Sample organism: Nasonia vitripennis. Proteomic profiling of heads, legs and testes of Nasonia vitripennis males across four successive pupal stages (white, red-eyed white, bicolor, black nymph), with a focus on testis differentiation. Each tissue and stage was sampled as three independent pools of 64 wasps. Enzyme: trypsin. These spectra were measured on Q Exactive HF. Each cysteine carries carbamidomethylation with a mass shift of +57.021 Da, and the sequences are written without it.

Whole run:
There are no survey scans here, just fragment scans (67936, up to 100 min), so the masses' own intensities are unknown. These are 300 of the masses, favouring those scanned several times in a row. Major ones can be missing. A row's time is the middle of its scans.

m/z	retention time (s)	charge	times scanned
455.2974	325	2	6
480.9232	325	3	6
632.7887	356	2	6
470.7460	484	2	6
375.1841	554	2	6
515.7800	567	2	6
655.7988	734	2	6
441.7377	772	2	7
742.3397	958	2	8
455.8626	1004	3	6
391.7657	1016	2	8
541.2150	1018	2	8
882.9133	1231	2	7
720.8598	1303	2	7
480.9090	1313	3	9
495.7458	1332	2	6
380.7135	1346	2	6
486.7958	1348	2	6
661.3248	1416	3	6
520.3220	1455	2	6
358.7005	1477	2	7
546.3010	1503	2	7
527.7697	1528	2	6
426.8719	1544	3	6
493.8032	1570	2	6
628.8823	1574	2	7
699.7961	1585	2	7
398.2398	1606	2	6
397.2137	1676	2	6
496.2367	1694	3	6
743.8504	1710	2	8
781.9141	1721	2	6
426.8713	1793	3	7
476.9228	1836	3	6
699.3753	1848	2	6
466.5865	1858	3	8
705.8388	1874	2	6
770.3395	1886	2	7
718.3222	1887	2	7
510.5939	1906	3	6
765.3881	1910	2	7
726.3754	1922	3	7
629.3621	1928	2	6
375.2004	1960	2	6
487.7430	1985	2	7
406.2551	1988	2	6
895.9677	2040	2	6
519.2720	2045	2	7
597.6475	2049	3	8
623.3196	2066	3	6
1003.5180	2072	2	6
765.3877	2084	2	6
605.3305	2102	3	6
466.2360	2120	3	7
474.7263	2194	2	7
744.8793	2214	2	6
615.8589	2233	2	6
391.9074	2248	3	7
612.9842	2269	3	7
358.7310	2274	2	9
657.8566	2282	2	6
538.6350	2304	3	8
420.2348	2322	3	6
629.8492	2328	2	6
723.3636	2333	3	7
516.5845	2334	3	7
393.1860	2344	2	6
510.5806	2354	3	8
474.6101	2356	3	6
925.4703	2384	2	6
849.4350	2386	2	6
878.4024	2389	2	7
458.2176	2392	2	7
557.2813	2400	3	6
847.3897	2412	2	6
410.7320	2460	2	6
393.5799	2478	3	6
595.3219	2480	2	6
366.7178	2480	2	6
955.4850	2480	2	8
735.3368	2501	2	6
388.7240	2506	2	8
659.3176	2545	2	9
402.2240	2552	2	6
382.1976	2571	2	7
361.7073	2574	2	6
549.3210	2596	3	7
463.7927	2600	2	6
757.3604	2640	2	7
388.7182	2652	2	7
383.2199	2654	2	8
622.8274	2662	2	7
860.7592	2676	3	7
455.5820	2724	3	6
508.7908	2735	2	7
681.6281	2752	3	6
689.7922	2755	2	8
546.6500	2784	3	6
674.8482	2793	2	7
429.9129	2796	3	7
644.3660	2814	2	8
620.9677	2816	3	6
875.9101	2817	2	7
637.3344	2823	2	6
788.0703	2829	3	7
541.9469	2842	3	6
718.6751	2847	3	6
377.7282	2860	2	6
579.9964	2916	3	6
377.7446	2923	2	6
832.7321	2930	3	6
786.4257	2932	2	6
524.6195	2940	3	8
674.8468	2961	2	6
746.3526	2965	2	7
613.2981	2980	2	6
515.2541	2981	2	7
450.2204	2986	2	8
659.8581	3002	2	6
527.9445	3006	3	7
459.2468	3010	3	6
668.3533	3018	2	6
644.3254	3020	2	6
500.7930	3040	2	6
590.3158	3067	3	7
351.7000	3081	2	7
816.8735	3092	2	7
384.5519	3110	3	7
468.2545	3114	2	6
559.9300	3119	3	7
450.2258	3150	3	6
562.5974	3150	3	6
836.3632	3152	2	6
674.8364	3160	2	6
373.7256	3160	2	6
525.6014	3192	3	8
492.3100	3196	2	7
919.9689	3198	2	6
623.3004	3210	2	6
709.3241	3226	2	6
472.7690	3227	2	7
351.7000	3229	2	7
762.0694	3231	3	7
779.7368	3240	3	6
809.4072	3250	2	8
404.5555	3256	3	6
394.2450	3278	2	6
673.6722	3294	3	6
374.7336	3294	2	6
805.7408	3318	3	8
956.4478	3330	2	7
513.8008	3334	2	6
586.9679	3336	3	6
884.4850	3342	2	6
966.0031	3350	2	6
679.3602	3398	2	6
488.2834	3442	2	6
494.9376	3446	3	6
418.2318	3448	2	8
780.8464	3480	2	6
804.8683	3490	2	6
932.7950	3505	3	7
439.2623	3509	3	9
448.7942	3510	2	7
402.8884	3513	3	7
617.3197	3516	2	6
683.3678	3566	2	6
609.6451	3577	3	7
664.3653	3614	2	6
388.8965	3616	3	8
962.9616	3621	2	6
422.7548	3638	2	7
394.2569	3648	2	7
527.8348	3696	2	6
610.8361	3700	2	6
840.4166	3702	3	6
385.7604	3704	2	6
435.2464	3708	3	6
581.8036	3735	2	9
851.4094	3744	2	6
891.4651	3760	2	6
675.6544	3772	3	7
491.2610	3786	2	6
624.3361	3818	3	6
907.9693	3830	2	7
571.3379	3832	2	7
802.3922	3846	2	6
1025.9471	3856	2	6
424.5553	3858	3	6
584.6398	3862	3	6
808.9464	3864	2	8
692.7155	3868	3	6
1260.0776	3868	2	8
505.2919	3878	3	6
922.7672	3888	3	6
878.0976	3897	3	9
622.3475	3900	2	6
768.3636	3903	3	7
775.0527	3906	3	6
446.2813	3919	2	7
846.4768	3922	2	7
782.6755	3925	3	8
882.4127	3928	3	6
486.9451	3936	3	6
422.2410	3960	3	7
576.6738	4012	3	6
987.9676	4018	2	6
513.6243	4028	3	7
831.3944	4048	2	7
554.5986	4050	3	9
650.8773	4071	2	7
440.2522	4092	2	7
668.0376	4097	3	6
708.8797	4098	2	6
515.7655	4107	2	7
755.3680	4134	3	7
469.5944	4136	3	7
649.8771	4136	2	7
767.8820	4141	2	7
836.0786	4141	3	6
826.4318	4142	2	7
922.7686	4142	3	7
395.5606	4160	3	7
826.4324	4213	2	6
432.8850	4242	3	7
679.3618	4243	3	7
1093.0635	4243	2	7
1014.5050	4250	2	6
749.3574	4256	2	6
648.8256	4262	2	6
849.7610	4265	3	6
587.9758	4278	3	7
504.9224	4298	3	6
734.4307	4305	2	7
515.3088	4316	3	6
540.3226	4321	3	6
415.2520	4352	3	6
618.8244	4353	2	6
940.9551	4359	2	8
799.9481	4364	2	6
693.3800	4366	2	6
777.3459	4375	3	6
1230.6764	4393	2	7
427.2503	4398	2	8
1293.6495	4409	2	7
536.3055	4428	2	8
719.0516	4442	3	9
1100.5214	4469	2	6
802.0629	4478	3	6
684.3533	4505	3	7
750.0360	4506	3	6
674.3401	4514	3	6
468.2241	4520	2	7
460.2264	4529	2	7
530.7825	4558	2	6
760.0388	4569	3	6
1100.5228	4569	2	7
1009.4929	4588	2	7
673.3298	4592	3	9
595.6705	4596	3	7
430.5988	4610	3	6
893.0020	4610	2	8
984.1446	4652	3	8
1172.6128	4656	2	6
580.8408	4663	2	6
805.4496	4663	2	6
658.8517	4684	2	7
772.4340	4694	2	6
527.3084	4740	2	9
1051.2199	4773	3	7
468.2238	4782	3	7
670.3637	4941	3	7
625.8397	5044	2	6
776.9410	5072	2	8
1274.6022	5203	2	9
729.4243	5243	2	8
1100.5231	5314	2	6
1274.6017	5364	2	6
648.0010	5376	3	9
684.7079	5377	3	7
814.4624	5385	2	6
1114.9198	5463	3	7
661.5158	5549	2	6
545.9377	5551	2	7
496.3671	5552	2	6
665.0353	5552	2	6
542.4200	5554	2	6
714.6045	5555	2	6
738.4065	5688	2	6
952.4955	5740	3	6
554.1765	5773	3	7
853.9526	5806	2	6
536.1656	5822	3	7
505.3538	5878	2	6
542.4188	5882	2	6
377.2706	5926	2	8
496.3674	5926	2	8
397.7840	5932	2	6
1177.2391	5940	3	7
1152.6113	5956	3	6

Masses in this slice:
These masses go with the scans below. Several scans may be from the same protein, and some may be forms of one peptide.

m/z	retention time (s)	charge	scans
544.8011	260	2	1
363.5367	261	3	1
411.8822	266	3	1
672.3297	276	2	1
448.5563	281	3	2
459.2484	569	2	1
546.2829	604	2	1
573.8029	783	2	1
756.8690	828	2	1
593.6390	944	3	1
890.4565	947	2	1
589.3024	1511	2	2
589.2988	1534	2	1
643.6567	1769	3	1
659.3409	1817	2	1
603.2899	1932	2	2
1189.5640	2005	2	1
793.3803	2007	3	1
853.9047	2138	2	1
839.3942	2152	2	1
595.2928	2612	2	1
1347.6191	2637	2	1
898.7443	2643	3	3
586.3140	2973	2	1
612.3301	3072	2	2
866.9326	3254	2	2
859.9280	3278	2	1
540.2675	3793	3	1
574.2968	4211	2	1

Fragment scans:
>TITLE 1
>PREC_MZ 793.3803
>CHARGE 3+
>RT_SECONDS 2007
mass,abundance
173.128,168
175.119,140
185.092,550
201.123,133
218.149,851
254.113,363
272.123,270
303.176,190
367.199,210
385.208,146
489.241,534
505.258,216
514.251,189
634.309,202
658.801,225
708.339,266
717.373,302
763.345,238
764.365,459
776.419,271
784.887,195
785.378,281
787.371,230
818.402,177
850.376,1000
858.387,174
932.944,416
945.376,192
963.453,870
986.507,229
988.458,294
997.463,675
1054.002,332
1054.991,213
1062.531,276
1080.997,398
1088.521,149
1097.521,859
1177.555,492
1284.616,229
Proposed peptides: {"SPSLENDSDKKDVLSEETADAK": "confident"}
Labelled peaks: 185.092 = b2; 201.123 = y2-NH3; 218.149 = y2; 254.113 = b3-H2O; 272.123 = b3; 367.199 = b4-H2O; 385.208 = b4; 505.258 = y5; 514.251 = b5; 634.309 = y6; 658.801 = b12++; 708.339 = b13++; 717.373 = y13++; 763.345 = y7; 764.365 = y21+++; 787.371 = p-H2O+++; 818.402 = y15++; 850.376 = y8; 932.944 = y17++; 945.376 = b9; 963.453 = y9; 988.458 = y18-H2O++; 997.463 = y18++; 1054.002 = y19++; 1062.531 = y10; 1080.997 = b20++; 1088.521 = y20-H2O++; 1097.521 = y20++; 1177.555 = y11

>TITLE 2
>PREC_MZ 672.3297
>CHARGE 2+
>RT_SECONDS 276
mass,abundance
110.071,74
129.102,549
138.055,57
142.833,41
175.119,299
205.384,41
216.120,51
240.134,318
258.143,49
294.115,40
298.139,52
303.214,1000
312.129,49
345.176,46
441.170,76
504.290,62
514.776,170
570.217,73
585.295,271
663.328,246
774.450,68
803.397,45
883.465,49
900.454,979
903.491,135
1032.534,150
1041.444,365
Proposed peptides: {"SSHEEKDLDKR": "confident"}
Labelled peaks: 110.071 = immonium H; 175.119 = y1; 240.134 = EK-H2O internal; 258.143 = EK internal; 294.115 = b3-H2O; 303.214 = y2; 312.129 = b3; 441.170 = b4; 570.217 = b5; 585.295 = y9++; 663.328 = p-H2O++; 774.450 = y6; 903.491 = y7; 1032.534 = y8; 1041.444 = b9

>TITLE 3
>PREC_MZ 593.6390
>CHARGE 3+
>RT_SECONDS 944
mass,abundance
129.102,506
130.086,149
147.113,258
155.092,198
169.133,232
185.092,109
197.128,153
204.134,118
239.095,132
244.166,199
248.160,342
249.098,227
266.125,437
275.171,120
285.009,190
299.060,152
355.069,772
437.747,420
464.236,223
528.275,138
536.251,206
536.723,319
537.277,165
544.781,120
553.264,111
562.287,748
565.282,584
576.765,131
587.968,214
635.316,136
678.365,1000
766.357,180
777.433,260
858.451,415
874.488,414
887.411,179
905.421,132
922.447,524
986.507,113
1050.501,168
Proposed peptides: {"ETDKKESSPVLTSETK": "probable"}
Labelled peaks: 129.102 = y1-H2O; 130.086 = y1-NH3; 147.113 = y1; 248.160 = y2; 437.747 = y8++; 464.236 = y4; 565.282 = y5; 587.968 = p-NH3+++; 678.365 = y6; 777.433 = y7; 874.488 = y8; 887.411 = b8-H2O; 905.421 = b8

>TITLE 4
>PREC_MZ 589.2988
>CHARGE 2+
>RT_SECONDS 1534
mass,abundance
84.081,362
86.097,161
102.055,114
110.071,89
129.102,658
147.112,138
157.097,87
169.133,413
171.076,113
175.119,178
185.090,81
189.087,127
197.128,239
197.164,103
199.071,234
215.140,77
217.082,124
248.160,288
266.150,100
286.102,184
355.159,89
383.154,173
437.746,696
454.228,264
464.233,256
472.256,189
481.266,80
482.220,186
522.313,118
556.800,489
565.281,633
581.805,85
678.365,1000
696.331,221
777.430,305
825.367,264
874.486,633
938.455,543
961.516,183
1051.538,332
Against scan 3, this peptide measures about 601.31 Da lighter. The peaks in common include scan 3's y1, y2, y4, y5, y6, y7, y8 and y8++.
Proposed peptides: {"ESSPVLTSETK": "confident"}
Labelled peaks: 84.081 = immonium K-NH3; 86.097 = immonium L/I; 102.055 = a1; 129.102 = y1-H2O; 147.112 = y1; 157.097 = SP-CO internal; 169.133 = PV-CO internal; 185.090 = SP internal; 189.087 = a2; 197.128 = PV internal; 199.071 = b2-H2O; 215.140 = LT internal; 217.082 = b2; 248.160 = y2; 286.102 = b3-H2O; 383.154 = b4-H2O; 437.746 = y8++; 464.233 = y4; 472.256 = y9-H2O++; 481.266 = y9++; 482.220 = b5-H2O; 565.281 = y5; 678.365 = y6; 777.430 = y7; 874.486 = y8; 961.516 = y9

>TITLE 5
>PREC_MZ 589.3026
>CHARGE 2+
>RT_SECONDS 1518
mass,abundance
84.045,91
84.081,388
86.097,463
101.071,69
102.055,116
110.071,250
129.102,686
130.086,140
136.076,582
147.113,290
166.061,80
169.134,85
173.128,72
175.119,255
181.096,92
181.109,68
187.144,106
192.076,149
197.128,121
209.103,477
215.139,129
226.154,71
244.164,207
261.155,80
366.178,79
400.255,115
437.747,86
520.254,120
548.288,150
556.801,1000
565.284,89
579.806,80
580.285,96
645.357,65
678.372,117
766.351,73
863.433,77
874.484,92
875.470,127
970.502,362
Same precursor as scan 4 and at about the same time. Shared peaks include that scan's y1, y5, y6, y8 and y8++.
Proposed peptides: {"ESSPVLTSETK": "probable"}
Labelled peaks: 84.045 = immonium E-H2O; 84.081 = immonium K-NH3; 86.097 = immonium L/I; 102.055 = a1; 129.102 = y1-H2O; 130.086 = y1-NH3; 147.113 = y1; 437.747 = y8++; 565.284 = y5; 580.285 = p-H2O++; 678.372 = y6; 874.484 = y8

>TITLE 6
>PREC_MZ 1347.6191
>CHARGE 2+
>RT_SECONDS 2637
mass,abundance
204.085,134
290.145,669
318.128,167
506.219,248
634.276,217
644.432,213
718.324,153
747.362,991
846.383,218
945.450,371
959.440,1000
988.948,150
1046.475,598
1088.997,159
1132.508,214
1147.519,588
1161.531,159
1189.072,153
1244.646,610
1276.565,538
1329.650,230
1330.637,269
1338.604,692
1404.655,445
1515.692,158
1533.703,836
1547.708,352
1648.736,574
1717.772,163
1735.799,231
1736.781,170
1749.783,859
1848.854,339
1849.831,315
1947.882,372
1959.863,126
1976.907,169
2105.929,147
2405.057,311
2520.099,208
Proposed peptides: {"STELSAEQVTDEKETSPDLQTDDR": "confident"}
Labelled peaks: 290.145 = y2; 318.128 = b3; 506.219 = y4; 634.276 = y5; 718.324 = b7; 747.362 = y6; 846.383 = b8; 945.450 = b9; 959.440 = y8; 988.948 = y17++; 1046.475 = y9; 1088.997 = y19++; 1132.508 = y20++; 1147.519 = y10; 1161.531 = b11; 1189.072 = y21++; 1276.565 = y11; 1338.604 = p-H2O++; 1404.655 = y12; 1515.692 = y13-H2O; 1533.703 = y13; 1547.708 = b14; 1648.736 = b15; 1717.772 = b16-H2O; 1735.799 = b16; 1749.783 = y15; 1848.854 = y16; 1947.882 = b18; 1959.863 = y17-NH3; 1976.907 = y17; 2105.929 = y18; 2405.057 = b22; 2520.099 = b23

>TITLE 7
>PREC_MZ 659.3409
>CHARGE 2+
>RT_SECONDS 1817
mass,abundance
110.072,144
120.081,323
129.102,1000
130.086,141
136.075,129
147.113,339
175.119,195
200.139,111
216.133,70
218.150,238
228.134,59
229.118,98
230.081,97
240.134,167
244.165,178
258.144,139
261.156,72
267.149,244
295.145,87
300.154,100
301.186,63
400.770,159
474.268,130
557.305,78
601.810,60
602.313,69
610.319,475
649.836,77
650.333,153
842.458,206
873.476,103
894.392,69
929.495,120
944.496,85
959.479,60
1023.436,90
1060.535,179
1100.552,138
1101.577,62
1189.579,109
Proposed peptides: {"KEMSPELVADAK": "confident"}
Labelled peaks: 129.102 = y1-H2O; 130.086 = y1-NH3; 147.113 = y1; 200.139 = y2-H2O; 218.150 = y2; 240.134 = b2-H2O; 258.144 = b2; 650.333 = p-H2O++; 842.458 = y8; 929.495 = y9; 1060.535 = y10; 1189.579 = y11

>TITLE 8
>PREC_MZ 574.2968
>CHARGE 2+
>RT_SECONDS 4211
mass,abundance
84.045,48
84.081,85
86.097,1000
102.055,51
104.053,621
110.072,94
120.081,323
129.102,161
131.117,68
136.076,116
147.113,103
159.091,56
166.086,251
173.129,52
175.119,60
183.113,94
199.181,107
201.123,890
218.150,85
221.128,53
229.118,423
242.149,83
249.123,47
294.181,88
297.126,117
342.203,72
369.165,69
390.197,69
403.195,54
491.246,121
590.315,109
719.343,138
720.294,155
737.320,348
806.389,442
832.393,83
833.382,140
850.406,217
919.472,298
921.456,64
Proposed peptides: {"DILSEVTGDAK": "confident"}
Labelled peaks: 84.045 = immonium E-H2O; 84.081 = immonium K-NH3; 86.097 = immonium L/I; 102.055 = immonium E; 129.102 = y1-H2O; 147.113 = y1; 201.123 = a2; 218.150 = y2; 229.118 = b2; 342.203 = b3; 390.197 = y4; 491.246 = y5; 590.315 = y6; 806.389 = y8; 919.472 = y9

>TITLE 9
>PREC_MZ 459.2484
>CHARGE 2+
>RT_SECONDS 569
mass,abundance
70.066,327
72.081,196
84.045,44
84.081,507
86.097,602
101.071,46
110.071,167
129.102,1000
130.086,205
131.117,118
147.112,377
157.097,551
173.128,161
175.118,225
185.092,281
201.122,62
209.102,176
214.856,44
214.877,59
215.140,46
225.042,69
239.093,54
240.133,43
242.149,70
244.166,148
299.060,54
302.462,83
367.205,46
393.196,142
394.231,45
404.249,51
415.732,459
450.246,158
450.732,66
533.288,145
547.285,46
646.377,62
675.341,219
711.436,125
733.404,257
Proposed peptides: {"SPSLEKEK": "probable"}
Labelled peaks: 70.066 = immonium P; 84.045 = immonium E-H2O; 84.081 = immonium K-NH3; 86.097 = immonium L/I; 129.102 = y1-H2O; 130.086 = y1-NH3; 147.112 = y1; 157.097 = a2; 173.128 = SL-CO internal; 185.092 = b2; 201.122 = SL internal; 367.205 = y6++; 404.249 = y3; 415.732 = y7++; 450.246 = p-H2O++; 450.732 = p-NH3++; 533.288 = y4; 646.377 = y5; 733.404 = y6

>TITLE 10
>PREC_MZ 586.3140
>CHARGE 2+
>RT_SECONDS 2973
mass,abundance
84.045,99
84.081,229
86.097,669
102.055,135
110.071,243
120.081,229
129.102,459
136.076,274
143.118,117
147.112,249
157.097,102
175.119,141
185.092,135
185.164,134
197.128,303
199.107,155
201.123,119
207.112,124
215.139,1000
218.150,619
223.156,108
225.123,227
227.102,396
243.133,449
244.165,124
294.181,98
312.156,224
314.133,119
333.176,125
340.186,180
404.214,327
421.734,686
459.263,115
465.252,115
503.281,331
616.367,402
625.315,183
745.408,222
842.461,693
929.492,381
Proposed peptides: {"ELSPELVADAK": "possible", "EISPELVADAK": "possible"}
I/L variants: identical fragment masses.
Labelled peaks, assuming the first: 84.045 = immonium E-H2O; 84.081 = immonium K-NH3; 86.097 = immonium L/I; 102.055 = a1; 129.102 = y1-H2O; 147.112 = y1; 157.097 = SP-CO internal; 185.092 = SP internal; 199.107 = PE-CO internal; 201.123 = y2-NH3; 215.139 = a2; 218.150 = y2; 225.123 = b2-H2O; 227.102 = PE internal; 243.133 = b2; 312.156 = b3-H2O; 314.133 = SPE internal; 333.176 = y3; 340.186 = PEL internal; 404.214 = y4; 421.734 = y8++; 465.252 = y9++; 503.281 = y5; 616.367 = y6; 625.315 = PELVAD internal; 745.408 = y7; 842.461 = y8; 929.492 = y9

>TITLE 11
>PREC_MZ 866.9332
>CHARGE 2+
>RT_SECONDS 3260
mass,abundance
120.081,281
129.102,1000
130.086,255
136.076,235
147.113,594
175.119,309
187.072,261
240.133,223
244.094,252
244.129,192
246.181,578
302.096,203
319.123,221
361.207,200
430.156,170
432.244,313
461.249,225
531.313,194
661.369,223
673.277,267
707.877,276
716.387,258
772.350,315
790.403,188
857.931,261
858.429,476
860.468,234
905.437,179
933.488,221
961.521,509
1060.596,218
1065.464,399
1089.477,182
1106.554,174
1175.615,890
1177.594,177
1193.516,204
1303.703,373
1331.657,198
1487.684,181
Proposed peptides: {"DADQKDVTSEIVADVK": "confident"}
Labelled peaks: 129.102 = y1-H2O; 130.086 = y1-NH3; 147.113 = y1; 187.072 = b2; 244.094 = DQ internal; 244.129 = KD internal; 246.181 = y2; 302.096 = b3; 361.207 = y3; 430.156 = b4; 432.244 = y4; 531.313 = y5; 673.277 = b6; 707.877 = y13-NH3++; 716.387 = y13++; 772.350 = b7; 857.931 = p-H2O++; 858.429 = p-H2O++ M+1; 860.468 = y8; 961.521 = y9; 1060.596 = y10; 1089.477 = b10; 1175.615 = y11; 1303.703 = y12; 1487.684 = b14

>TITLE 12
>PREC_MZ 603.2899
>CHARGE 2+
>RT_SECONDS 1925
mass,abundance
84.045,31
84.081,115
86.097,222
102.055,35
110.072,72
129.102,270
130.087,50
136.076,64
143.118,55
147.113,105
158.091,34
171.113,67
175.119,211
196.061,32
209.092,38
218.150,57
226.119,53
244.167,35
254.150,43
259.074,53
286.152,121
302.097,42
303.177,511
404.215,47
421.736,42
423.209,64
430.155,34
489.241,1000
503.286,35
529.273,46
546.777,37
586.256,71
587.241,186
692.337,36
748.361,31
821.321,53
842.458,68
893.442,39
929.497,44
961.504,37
Against scan 7, this peptide measures about 112.10 Da lighter. The peaks in common include scan 7's y1, y2, y8 and y9.
Proposed peptides: {"EM(+15.99)SPELVADAK": "confident"}
Labelled peaks: 84.045 = immonium E-H2O; 84.081 = immonium K-NH3; 86.097 = immonium L/I; 102.055 = a1; 129.102 = y1-H2O; 130.087 = y1-NH3; 147.113 = y1; 218.150 = y2; 259.074 = b2-H2O; 404.215 = y4; 421.736 = y8++; 503.286 = y5; 842.458 = y8; 929.497 = y9

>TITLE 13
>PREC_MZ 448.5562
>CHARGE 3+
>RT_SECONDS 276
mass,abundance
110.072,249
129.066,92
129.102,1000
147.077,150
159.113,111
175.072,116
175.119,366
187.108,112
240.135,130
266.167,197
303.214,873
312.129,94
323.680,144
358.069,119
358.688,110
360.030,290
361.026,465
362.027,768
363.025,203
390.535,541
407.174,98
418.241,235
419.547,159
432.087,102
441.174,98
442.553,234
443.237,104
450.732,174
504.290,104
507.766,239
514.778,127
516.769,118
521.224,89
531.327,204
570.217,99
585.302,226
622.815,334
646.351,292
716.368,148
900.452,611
The same neutral mass as scan 2, in a different charge state and at about the same time. Shared peaks include that scan's b3, b4, b5, y1, y2 and y9++.
Proposed peptides: {"SSHEEKDLDKR": "confident"}
Labelled peaks: 110.072 = immonium H; 147.077 = a2; 175.072 = b2; 175.119 = y1; 266.167 = y4++; 303.214 = y2; 312.129 = b3; 323.680 = y5++; 390.535 = y9+++; 407.174 = b7++; 418.241 = y3; 419.547 = y10+++; 441.174 = b4; 442.553 = p-H2O+++; 507.766 = y8-H2O++; 516.769 = y8++; 521.224 = b9++; 531.327 = y4; 570.217 = b5; 585.302 = y9++; 646.351 = y5

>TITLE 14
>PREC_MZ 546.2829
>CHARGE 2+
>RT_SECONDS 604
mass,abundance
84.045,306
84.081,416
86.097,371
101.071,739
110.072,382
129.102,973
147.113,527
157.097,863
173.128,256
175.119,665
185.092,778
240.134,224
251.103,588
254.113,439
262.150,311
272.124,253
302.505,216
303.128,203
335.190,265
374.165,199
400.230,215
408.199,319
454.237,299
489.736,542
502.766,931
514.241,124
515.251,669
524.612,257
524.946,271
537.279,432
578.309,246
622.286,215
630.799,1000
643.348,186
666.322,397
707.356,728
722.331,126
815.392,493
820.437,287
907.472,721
Proposed peptides: {"SPSIEKDTSK": "confident"}
Labelled peaks: 84.045 = immonium E-H2O; 84.081 = immonium K-NH3; 86.097 = immonium L/I; 129.102 = y1-H2O; 147.113 = y1; 157.097 = a2; 185.092 = b2; 254.113 = b3-H2O; 272.124 = b3; 335.190 = y3; 454.237 = y8++; 502.766 = y9++; 537.279 = p-H2O++; 578.309 = y5; 707.356 = y6; 820.437 = y7; 907.472 = y8

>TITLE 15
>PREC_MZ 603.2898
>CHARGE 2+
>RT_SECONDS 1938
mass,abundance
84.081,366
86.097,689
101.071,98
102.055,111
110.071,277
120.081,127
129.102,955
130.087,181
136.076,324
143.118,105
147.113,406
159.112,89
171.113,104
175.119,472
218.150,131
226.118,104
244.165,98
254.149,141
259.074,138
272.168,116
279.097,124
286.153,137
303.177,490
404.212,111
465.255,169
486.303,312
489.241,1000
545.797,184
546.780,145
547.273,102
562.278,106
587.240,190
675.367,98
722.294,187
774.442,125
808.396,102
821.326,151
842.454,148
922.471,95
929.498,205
Same precursor as scan 12 and at about the same time. The peaks in common include scan 12's y1, y2, y4, y8 and y9.
Proposed peptides: {"EM(+15.99)SPELVADAK": "confident"}
Labelled peaks: 84.081 = immonium K-NH3; 86.097 = immonium L/I; 102.055 = a1; 129.102 = y1-H2O; 130.087 = y1-NH3; 147.113 = y1; 218.150 = y2; 259.074 = b2-H2O; 404.212 = y4; 465.255 = y9++; 842.454 = y8; 929.498 = y9

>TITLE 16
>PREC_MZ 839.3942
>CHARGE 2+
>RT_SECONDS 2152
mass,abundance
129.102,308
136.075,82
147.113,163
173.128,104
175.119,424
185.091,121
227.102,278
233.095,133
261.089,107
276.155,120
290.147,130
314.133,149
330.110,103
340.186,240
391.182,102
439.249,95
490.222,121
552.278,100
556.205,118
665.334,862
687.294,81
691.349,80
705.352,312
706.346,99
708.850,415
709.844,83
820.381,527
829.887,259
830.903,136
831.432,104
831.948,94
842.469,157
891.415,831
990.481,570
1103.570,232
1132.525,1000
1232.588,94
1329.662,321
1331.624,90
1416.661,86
Proposed peptides: {"EMSPELVADSKAEDR via the M+1 peak": "confident"}
Labelled peaks: 175.119 = y1; 185.091 = SP internal; 227.102 = PE internal; 233.095 = a2; 261.089 = b2; 290.147 = y2; 314.133 = SPE internal; 330.110 = b3-H2O; 340.186 = PEL internal; 490.222 = y4; 552.278 = y10++; 556.205 = b5-H2O; 665.334 = y12++; 687.294 = b6; 705.352 = y6; 708.850 = y13++; 820.381 = y7; 829.887 = p-H2O++; 891.415 = y8; 990.481 = y9; 1103.570 = y10; 1232.588 = y11; 1329.662 = y12

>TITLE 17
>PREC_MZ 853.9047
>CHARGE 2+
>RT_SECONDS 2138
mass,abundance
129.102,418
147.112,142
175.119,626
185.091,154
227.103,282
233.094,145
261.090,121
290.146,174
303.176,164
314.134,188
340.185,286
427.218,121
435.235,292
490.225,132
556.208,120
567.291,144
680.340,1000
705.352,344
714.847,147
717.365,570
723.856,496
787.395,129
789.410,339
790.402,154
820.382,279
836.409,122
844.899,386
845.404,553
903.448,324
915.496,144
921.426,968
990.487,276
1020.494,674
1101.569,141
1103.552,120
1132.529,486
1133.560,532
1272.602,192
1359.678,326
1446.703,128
Proposed peptides: {"EMSPELVTDSKAEDR": "probable"}
Labelled peaks: 175.119 = y1; 185.091 = SP internal; 227.103 = PE internal; 233.094 = a2; 261.090 = b2; 290.146 = y2; 314.134 = SPE internal; 340.185 = PEL internal; 427.218 = SPEL internal; 490.225 = y4; 556.208 = b5-H2O; 567.291 = y10++; 680.340 = y12++; 705.352 = y6; 714.847 = y13-H2O++; 723.856 = y13++; 820.382 = y7; 844.899 = p-H2O++; 845.404 = p-H2O++ M+1; 921.426 = y8; 1020.494 = y9; 1359.678 = y12; 1446.703 = y13

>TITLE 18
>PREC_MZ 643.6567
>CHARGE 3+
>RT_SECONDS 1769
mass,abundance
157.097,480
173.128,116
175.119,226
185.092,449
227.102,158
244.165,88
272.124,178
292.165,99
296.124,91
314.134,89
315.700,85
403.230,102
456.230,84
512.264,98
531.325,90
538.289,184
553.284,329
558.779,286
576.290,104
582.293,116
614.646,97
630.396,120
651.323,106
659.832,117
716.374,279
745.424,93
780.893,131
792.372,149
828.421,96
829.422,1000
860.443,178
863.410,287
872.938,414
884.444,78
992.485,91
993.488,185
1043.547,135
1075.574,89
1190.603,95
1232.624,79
Proposed peptides: {"SPSPEIQDSKDDVKLDR": "confident"}
Labelled peaks: 157.097 = a2; 175.119 = y1; 185.092 = b2; 227.102 = PE internal; 272.124 = b3; 296.124 = SPE-H2O internal; 314.134 = SPE internal; 315.700 = y5++; 403.230 = y3; 531.325 = y4; 538.289 = y9++; 553.284 = y14+++; 582.293 = y15+++; 614.646 = y16+++; 630.396 = y5; 651.323 = y11-NH3++; 659.832 = y11++; 716.374 = y12++; 745.424 = y6; 780.893 = y13++; 829.422 = y14++; 860.443 = y7; 872.938 = y15++; 1075.574 = y9; 1190.603 = y10

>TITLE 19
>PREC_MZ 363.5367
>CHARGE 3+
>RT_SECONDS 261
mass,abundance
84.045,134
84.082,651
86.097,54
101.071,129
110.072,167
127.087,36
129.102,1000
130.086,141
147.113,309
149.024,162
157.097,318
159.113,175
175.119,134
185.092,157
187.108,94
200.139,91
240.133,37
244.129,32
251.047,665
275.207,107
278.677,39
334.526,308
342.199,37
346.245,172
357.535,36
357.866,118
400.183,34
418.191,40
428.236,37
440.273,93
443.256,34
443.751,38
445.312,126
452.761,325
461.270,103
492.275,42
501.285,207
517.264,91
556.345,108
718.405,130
Proposed peptides: {"SPSVEKDAKK": "confident"}
Labelled peaks: 84.045 = immonium E-H2O; 84.082 = immonium K-NH3; 129.102 = y1-H2O; 130.086 = y1-NH3; 147.113 = y1; 157.097 = a2; 185.092 = b2; 244.129 = a3; 275.207 = y2; 334.526 = y9+++; 346.245 = y3; 357.535 = p-H2O+++; 357.866 = p-NH3+++; 443.256 = y4-H2O; 443.751 = y8-H2O++; 452.761 = y8++; 461.270 = y4; 492.275 = y9-H2O++; 501.285 = y9++; 718.405 = y6

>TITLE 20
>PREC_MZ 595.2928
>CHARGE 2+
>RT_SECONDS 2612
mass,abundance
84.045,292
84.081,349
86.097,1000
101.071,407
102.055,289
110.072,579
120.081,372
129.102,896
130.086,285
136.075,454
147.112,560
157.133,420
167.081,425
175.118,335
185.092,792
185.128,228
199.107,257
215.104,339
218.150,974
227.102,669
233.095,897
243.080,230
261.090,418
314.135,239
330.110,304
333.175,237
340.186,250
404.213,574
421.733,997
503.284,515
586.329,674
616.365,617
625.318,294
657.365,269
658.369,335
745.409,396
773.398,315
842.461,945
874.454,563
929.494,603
Compared with scan 15, the neutral mass is about 15.99 Da lighter. The peaks in common include scan 15's y1, y2, y4, y8 and y9.
Proposed peptides: {"EMSPELVADAK": "confident"}
Labelled peaks: 84.045 = immonium E-H2O; 84.081 = immonium K-NH3; 86.097 = immonium L/I; 102.055 = a1; 129.102 = y1-H2O; 130.086 = y1-NH3; 147.112 = y1; 167.081 = SP-H2O internal; 185.092 = SP internal; 199.107 = PE-CO internal; 218.150 = y2; 227.102 = PE internal; 233.095 = a2; 243.080 = b2-H2O; 261.090 = b2; 314.135 = SPE internal; 330.110 = b3-H2O; 333.175 = y3; 340.186 = PEL internal; 404.213 = y4; 421.733 = y8++; 503.284 = y5; 616.365 = y6; 625.318 = PELVAD internal; 745.409 = y7; 842.461 = y8; 929.494 = y9

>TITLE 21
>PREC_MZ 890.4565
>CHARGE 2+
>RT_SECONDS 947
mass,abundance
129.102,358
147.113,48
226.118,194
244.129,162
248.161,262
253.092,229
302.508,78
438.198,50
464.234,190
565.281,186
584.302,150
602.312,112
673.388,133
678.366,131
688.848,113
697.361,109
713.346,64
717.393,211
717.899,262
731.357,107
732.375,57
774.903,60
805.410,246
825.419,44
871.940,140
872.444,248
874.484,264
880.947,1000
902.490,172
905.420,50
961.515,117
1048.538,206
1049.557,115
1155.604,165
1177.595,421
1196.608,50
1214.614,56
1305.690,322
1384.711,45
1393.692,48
Proposed peptides: {"ETDKKESSPVLTSETK via the M+1 peak": "confident"}
Labelled peaks: 129.102 = y1-H2O; 147.113 = y1; 244.129 = DK internal; 248.161 = y2; 464.234 = y4; 565.281 = y5; 584.302 = b5-H2O; 602.312 = b5; 678.366 = y6; 713.346 = b6-H2O; 717.393 = y13++; 717.899 = y13++ M+1; 731.357 = b6; 774.903 = y14++; 825.419 = y15++; 874.484 = y8; 880.947 = p-H2O++; 905.420 = b8; 961.515 = y9; 1048.538 = y10; 1177.595 = y11; 1196.608 = b11-H2O; 1214.614 = b11; 1305.690 = y12; 1384.711 = b13-H2O

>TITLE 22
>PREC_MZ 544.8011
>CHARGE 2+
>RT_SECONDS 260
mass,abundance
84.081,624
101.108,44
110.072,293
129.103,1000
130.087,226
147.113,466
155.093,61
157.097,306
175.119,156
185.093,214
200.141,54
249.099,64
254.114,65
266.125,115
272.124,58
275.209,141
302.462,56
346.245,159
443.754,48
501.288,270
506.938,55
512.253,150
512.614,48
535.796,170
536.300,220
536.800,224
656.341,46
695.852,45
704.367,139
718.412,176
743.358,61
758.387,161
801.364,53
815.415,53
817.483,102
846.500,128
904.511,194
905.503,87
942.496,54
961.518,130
Same neutral mass as scan 19, in a different charge state and at about the same time. Recurring here: scan 19's b2, y1, y2, y3, y6 and y9++.
Proposed peptides: {"SPSVEKDAKK": "confident"}
Labelled peaks: 84.081 = immonium K-NH3; 101.108 = immonium K; 129.103 = y1-H2O; 130.087 = y1-NH3; 147.113 = y1; 157.097 = a2; 185.093 = b2; 200.141 = AK internal; 254.114 = b3-H2O; 272.124 = b3; 275.209 = y2; 346.245 = y3; 443.754 = y8-H2O++; 501.288 = y9++; 535.796 = p-H2O++; 536.300 = p-H2O++ M+1; 536.800 = p-H2O++ M+2; 718.412 = y6; 743.358 = b7; 817.483 = y7; 904.511 = y8; 942.496 = b9

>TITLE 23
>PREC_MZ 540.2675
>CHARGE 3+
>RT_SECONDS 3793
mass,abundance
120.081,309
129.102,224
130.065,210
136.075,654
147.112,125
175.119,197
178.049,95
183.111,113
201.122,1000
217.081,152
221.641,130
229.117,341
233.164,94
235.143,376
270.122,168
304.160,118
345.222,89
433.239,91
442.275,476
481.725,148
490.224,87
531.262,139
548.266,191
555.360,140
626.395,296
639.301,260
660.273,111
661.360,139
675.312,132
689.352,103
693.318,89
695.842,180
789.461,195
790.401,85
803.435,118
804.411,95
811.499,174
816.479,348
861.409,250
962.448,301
Compared with scan 8, the neutral mass is about 471.20 Da heavier. Shared peaks include that scan's b2. Moved by the same mass: that scan's y2 to 689.352 (y6 here), y4 to 861.409 (y8 here), y5 to 962.448 (y9 here).
Proposed peptides: {"DILSEVTGDAKAEDR": "confident"}
Labelled peaks: 175.119 = y1; 201.122 = a2; 229.117 = b2; 481.725 = y9++; 490.224 = y4; 531.262 = y10++; 639.301 = y12++; 689.352 = y6; 695.842 = y13++; 861.409 = y8; 962.448 = y9

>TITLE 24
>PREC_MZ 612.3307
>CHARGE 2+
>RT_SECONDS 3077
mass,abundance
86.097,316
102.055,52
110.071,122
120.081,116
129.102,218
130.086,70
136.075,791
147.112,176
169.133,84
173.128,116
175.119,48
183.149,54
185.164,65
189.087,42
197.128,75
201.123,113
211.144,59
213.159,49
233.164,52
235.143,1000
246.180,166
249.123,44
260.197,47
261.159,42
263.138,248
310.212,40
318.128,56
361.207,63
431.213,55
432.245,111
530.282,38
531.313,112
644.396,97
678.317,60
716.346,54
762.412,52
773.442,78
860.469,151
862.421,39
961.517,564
Proposed peptides: {"YVTSEIVADVK": "confident"}
Labelled peaks: 86.097 = immonium L/I; 102.055 = immonium E; 129.102 = y1-H2O; 130.086 = y1-NH3; 136.075 = immonium Y; 147.112 = y1; 173.128 = VT-CO internal; 185.164 = IV-CO internal; 189.087 = TS internal; 201.123 = VT internal; 213.159 = IV internal; 235.143 = a2; 246.180 = y2; 263.138 = b2; 318.128 = TSE internal; 361.207 = y3; 431.213 = TSEI internal; 432.245 = y4; 531.313 = y5; 644.396 = y6; 773.442 = y7; 860.469 = y8; 961.517 = y9

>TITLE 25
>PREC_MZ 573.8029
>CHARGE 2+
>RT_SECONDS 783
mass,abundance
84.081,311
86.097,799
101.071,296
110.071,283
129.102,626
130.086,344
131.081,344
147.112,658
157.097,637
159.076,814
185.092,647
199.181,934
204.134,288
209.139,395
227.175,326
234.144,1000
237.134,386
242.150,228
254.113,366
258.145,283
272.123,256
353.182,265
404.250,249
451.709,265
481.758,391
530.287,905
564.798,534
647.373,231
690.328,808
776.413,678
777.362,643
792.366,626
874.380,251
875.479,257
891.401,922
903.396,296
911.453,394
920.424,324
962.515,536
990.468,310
Proposed peptides: {"SPSVEKDAVSK": "confident"}
Labelled peaks: 84.081 = immonium K-NH3; 129.102 = y1-H2O; 130.086 = y1-NH3; 147.112 = y1; 157.097 = a2; 185.092 = b2; 234.144 = y2; 254.113 = b3-H2O; 272.123 = b3; 353.182 = b4-H2O; 404.250 = y4; 481.758 = y9++; 530.287 = y10++; 564.798 = p-H2O++; 647.373 = y6; 776.413 = y7; 875.479 = y8; 962.515 = y9
Probable co-eluting peptide: SAVNSPTEESK (2+), giving 159.076 = b2; 258.145 = b3; 690.328 = y6; 777.362 = y7; 891.401 = y8; 990.468 = y9

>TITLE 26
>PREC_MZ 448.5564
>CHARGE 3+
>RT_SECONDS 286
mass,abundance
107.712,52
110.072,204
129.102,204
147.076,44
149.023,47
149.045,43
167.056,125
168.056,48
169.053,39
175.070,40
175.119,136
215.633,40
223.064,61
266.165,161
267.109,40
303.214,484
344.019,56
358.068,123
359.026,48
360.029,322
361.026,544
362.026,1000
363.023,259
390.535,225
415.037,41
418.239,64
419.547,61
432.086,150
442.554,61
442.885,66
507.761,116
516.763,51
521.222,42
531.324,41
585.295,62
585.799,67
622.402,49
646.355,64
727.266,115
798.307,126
Same precursor as scan 13 and at about the same time. The peaks in common include scan 13's y3, y4, y4++, y5, y8++, y9++, y9+++ and y10+++.
Proposed peptides: {"SSHEEKDLDKR": "confident"}
Labelled peaks: 110.072 = immonium H; 147.076 = a2; 175.070 = b2; 175.119 = y1; 266.165 = y4++; 303.214 = y2; 390.535 = y9+++; 418.239 = y3; 419.547 = y10+++; 442.554 = p-H2O+++; 442.885 = p-NH3+++; 507.761 = y8-H2O++; 516.763 = y8++; 521.222 = b9++; 531.324 = y4; 585.295 = y9++; 585.799 = y9++ M+1; 646.355 = y5

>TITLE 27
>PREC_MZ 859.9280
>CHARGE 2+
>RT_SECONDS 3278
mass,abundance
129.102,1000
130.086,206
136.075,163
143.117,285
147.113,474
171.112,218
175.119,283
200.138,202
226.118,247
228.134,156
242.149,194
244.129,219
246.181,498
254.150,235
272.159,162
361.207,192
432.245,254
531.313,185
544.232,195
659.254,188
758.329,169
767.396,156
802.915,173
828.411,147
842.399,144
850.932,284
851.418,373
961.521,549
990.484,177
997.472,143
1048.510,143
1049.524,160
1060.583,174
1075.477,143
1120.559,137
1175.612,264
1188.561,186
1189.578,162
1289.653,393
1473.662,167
Proposed peptides: {"DADKNDVTSEIVADVK": "confident"}
Labelled peaks: 129.102 = y1-H2O; 130.086 = y1-NH3; 143.117 = VA-CO internal; 147.113 = y1; 171.112 = VA internal; 244.129 = DK internal; 246.181 = y2; 361.207 = y3; 432.245 = y4; 531.313 = y5; 544.232 = b5; 659.254 = b6; 758.329 = b7; 851.418 = p-NH3++; 961.521 = y9; 1060.583 = y10; 1175.612 = y11; 1289.653 = y12; 1473.662 = b14

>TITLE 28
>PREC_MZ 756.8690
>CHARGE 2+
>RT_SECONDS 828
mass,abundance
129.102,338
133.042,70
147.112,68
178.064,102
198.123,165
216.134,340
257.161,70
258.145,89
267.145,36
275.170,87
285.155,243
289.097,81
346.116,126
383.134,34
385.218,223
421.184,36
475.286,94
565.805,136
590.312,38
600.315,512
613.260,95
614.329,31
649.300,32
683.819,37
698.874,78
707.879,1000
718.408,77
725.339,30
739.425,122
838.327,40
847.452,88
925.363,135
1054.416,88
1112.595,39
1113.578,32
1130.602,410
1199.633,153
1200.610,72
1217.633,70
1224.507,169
Proposed peptides: {"SKS(+79.97)PSVEKDSIQK": "confident"}
Labelled peaks: 129.102 = y1-H2O; 147.112 = y1; 198.123 = b2-H2O; 216.134 = b2; 257.161 = y2-H2O; 258.145 = y2-NH3; 275.170 = y2; 285.155 = b3-H3PO4; 383.134 = b3; 475.286 = y4; 565.805 = y10++; 590.312 = y5; 600.315 = y11-H3PO4++; 649.300 = y11++; 683.819 = b12++; 707.879 = p-H3PO4++; 718.408 = y6; 847.452 = y7; 1112.595 = y10-H2O; 1113.578 = y10-NH3; 1130.602 = y10; 1199.633 = y11-H3PO4

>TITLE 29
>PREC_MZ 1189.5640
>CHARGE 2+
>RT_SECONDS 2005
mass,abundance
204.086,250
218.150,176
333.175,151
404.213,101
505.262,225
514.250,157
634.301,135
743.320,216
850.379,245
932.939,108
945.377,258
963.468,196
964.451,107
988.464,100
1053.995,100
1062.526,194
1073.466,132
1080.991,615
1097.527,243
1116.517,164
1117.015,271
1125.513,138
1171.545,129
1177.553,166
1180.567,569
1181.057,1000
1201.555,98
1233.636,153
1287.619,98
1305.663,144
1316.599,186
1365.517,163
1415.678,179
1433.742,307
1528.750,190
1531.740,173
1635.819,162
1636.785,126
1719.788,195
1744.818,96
Same neutral mass as scan 1, in a different charge state and at about the same time. Recurring here: that scan's y6, y8, y9, y10, y11, y17++, y19++ and y20++.
Proposed peptides: {"SPSLENDSDKKDVLSEETADAK": "confident"}
Labelled peaks: 218.150 = y2; 333.175 = y3; 404.213 = y4; 505.262 = y5; 514.250 = b5; 634.301 = y6; 743.320 = b7; 850.379 = y8; 932.939 = y17++; 945.377 = b9; 963.468 = y9; 988.464 = y18-H2O++; 1053.995 = y19++; 1062.526 = y10; 1073.466 = b10; 1080.991 = b20++; 1097.527 = y20++; 1116.517 = b21++; 1117.015 = b21++ M+1; 1177.553 = y11; 1180.567 = p-H2O++; 1181.057 = p-NH3++; 1201.555 = b11; 1287.619 = y12-H2O; 1305.663 = y12; 1316.599 = b12; 1415.678 = b13; 1433.742 = y13; 1528.750 = b14; 1531.740 = y14-NH3; 1635.819 = y15; 1744.818 = b16

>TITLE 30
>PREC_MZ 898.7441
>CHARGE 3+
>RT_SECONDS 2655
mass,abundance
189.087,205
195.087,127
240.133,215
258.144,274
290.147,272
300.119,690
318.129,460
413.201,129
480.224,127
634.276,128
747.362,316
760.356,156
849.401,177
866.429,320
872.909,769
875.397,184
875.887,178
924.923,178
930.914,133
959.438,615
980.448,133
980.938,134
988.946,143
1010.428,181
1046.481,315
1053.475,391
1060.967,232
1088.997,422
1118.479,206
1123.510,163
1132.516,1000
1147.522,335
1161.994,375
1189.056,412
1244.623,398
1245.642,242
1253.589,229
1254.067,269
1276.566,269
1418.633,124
The same neutral mass as scan 6, in a different charge state and at about the same time. Recurring here: that scan's y6, y8, y10, y11, y17++, y19++, y20++ and y21++.
Proposed peptides: {"STELSAEQVTDEKETSPDLQTDDR": "confident"}
Labelled peaks: 189.087 = b2; 240.133 = EK-H2O internal; 258.144 = EK internal; 290.147 = y2; 300.119 = b3-H2O; 318.129 = b3; 413.201 = b4-H2O; 480.224 = y8++; 634.276 = y5; 747.362 = y6; 875.397 = y15++; 924.923 = y16++; 959.438 = y8; 980.448 = y17-NH3++; 988.946 = y17++; 1053.475 = y18++; 1088.997 = y19++; 1123.510 = y20-H2O++; 1132.516 = y20++; 1147.522 = y10; 1189.056 = y21++; 1253.589 = y22++; 1276.566 = y11

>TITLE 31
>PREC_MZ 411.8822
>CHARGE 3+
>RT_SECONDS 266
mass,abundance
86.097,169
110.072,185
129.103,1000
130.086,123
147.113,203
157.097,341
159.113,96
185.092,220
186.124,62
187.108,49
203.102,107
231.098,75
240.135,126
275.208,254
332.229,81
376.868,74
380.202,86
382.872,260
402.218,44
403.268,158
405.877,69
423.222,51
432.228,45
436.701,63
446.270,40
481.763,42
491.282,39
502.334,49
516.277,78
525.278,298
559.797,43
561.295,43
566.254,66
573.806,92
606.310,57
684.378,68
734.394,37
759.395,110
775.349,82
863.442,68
Proposed peptides: {"SPSVEKDTDKK": "confident"}
Labelled peaks: 129.103 = y1-H2O; 130.086 = y1-NH3; 147.113 = y1; 157.097 = a2; 185.092 = b2; 187.108 = y3-NH3++; 275.208 = y2; 382.872 = y10+++; 405.877 = p-H2O+++; 423.222 = y7-H2O++; 432.228 = y7++; 481.763 = y8++; 491.282 = y4; 516.277 = y9-H2O++; 525.278 = y9++; 573.806 = y10++; 606.310 = y5; 863.442 = y7

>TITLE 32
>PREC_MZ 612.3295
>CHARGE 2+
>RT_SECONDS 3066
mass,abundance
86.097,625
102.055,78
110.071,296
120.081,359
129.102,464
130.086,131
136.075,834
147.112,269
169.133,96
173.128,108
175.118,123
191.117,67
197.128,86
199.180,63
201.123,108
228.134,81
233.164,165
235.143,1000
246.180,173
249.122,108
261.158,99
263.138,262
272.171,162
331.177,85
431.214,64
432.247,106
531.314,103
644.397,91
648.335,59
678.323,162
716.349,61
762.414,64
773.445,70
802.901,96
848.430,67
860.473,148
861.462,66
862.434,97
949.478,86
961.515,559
The same precursor as scan 24 and at about the same time. The peaks in common include that scan's y1, y2, y4, y5, y6, y7, y8 and y9.
Proposed peptides: {"YVTSEIVADVK": "confident"}
Labelled peaks: 86.097 = immonium L/I; 102.055 = immonium E; 129.102 = y1-H2O; 130.086 = y1-NH3; 136.075 = immonium Y; 147.112 = y1; 173.128 = VT-CO internal; 201.123 = VT internal; 235.143 = a2; 246.180 = y2; 263.138 = b2; 431.214 = TSEI internal; 432.247 = y4; 531.314 = y5; 644.397 = y6; 773.445 = y7; 860.473 = y8; 961.515 = y9

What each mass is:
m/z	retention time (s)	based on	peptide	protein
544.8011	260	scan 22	SPSVEKDAKK	Microtubule-associated protein futsch (A0A7M7HGD8)
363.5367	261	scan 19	SPSVEKDAKK	Microtubule-associated protein futsch (A0A7M7HGD8)
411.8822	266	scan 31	SPSVEKDTDKK	Microtubule-associated protein futsch (A0A7M7HGD8)
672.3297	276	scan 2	SSHEEKDLDKR	Microtubule-associated protein futsch (A0A7M7HGD8)
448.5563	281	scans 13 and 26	SSHEEKDLDKR	Microtubule-associated protein futsch (A0A7M7HGD8)
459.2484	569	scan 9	SPSLEKEK	Microtubule-associated protein futsch (A0A7M7HGD8)
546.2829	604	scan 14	SPSIEKDTSK	Microtubule-associated protein futsch (A0A7M7HGD8)
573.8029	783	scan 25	SPSVEKDAVSK	Microtubule-associated protein futsch (A0A7M7HGD8)
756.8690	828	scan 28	SKS(+79.97)PSVEKDSIQK	Microtubule-associated protein futsch (A0A7M7HGD8)
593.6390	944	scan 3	ETDKKESSPVLTSETK	Microtubule-associated protein futsch (A0A7M7HGD8)
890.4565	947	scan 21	ETDKKESSPVLTSETK via the M+1 peak	Microtubule-associated protein futsch (A0A7M7HGD8)
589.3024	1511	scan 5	ESSPVLTSETK	Microtubule-associated protein futsch (A0A7M7HGD8)
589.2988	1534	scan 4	ESSPVLTSETK	Microtubule-associated protein futsch (A0A7M7HGD8)
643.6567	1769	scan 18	SPSPEIQDSKDDVKLDR	Microtubule-associated protein futsch (A0A7M7HGD8)
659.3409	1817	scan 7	KEMSPELVADAK	Microtubule-associated protein futsch (A0A7M7HGD8)
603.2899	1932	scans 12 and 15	EM(+15.99)SPELVADAK	Microtubule-associated protein futsch (A0A7M7HGD8)
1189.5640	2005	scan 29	SPSLENDSDKKDVLSEETADAK	Microtubule-associated protein futsch (A0A7M7HGD8)
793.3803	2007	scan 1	SPSLENDSDKKDVLSEETADAK	Microtubule-associated protein futsch (A0A7M7HGD8)
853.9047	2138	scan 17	EMSPELVTDSKAEDR	Microtubule-associated protein futsch (A0A7M7HGD8)
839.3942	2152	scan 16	EMSPELVADSKAEDR via the M+1 peak	Microtubule-associated protein futsch (A0A7M7HGD8)
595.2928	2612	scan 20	EMSPELVADAK	Microtubule-associated protein futsch (A0A7M7HGD8)
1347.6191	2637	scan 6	STELSAEQVTDEKETSPDLQTDDR	Microtubule-associated protein futsch (A0A7M7HGD8)
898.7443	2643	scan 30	STELSAEQVTDEKETSPDLQTDDR	Microtubule-associated protein futsch (A0A7M7HGD8)
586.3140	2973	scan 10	ELSPELVADAK (I or L uncertain)	Microtubule-associated protein futsch (A0A7M7HGD8)
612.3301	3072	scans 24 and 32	YVTSEIVADVK	Microtubule-associated protein futsch (A0A7M7HGD8)
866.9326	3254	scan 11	DADQKDVTSEIVADVK	Microtubule-associated protein futsch (A0A7M7HGD8)
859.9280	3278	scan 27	DADKNDVTSEIVADVK	Microtubule-associated protein futsch (A0A7M7HGD8)
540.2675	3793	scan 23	DILSEVTGDAKAEDR	Microtubule-associated protein futsch (A0A7M7HGD8)
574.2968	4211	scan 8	DILSEVTGDAK	Microtubule-associated protein futsch (A0A7M7HGD8)

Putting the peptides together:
- Scans 1, 2, 3, 4, 5, 6, 7, 8, 9, 10, 11, 12, 13, 14, 15, 16, 17, 18, 19, 20, 21, 22, 23, 24, 25, 26, 27, 28, 29, 30, 31 and 32: 22 peptides of Microtubule-associated protein futsch (A0A7M7HGD8). These scans cover residues 3278-3301, 3332-3352, 3385-3412, 3426-3436, 3443-3453, 3523-3544, 3590-3604, 3613-3628, 3646-3660, 3669-3684, 3747-3768, 3831-3841, 3865-3880, 3969-3985, 4012-4021 and 4040-4047 of its 5421 residues.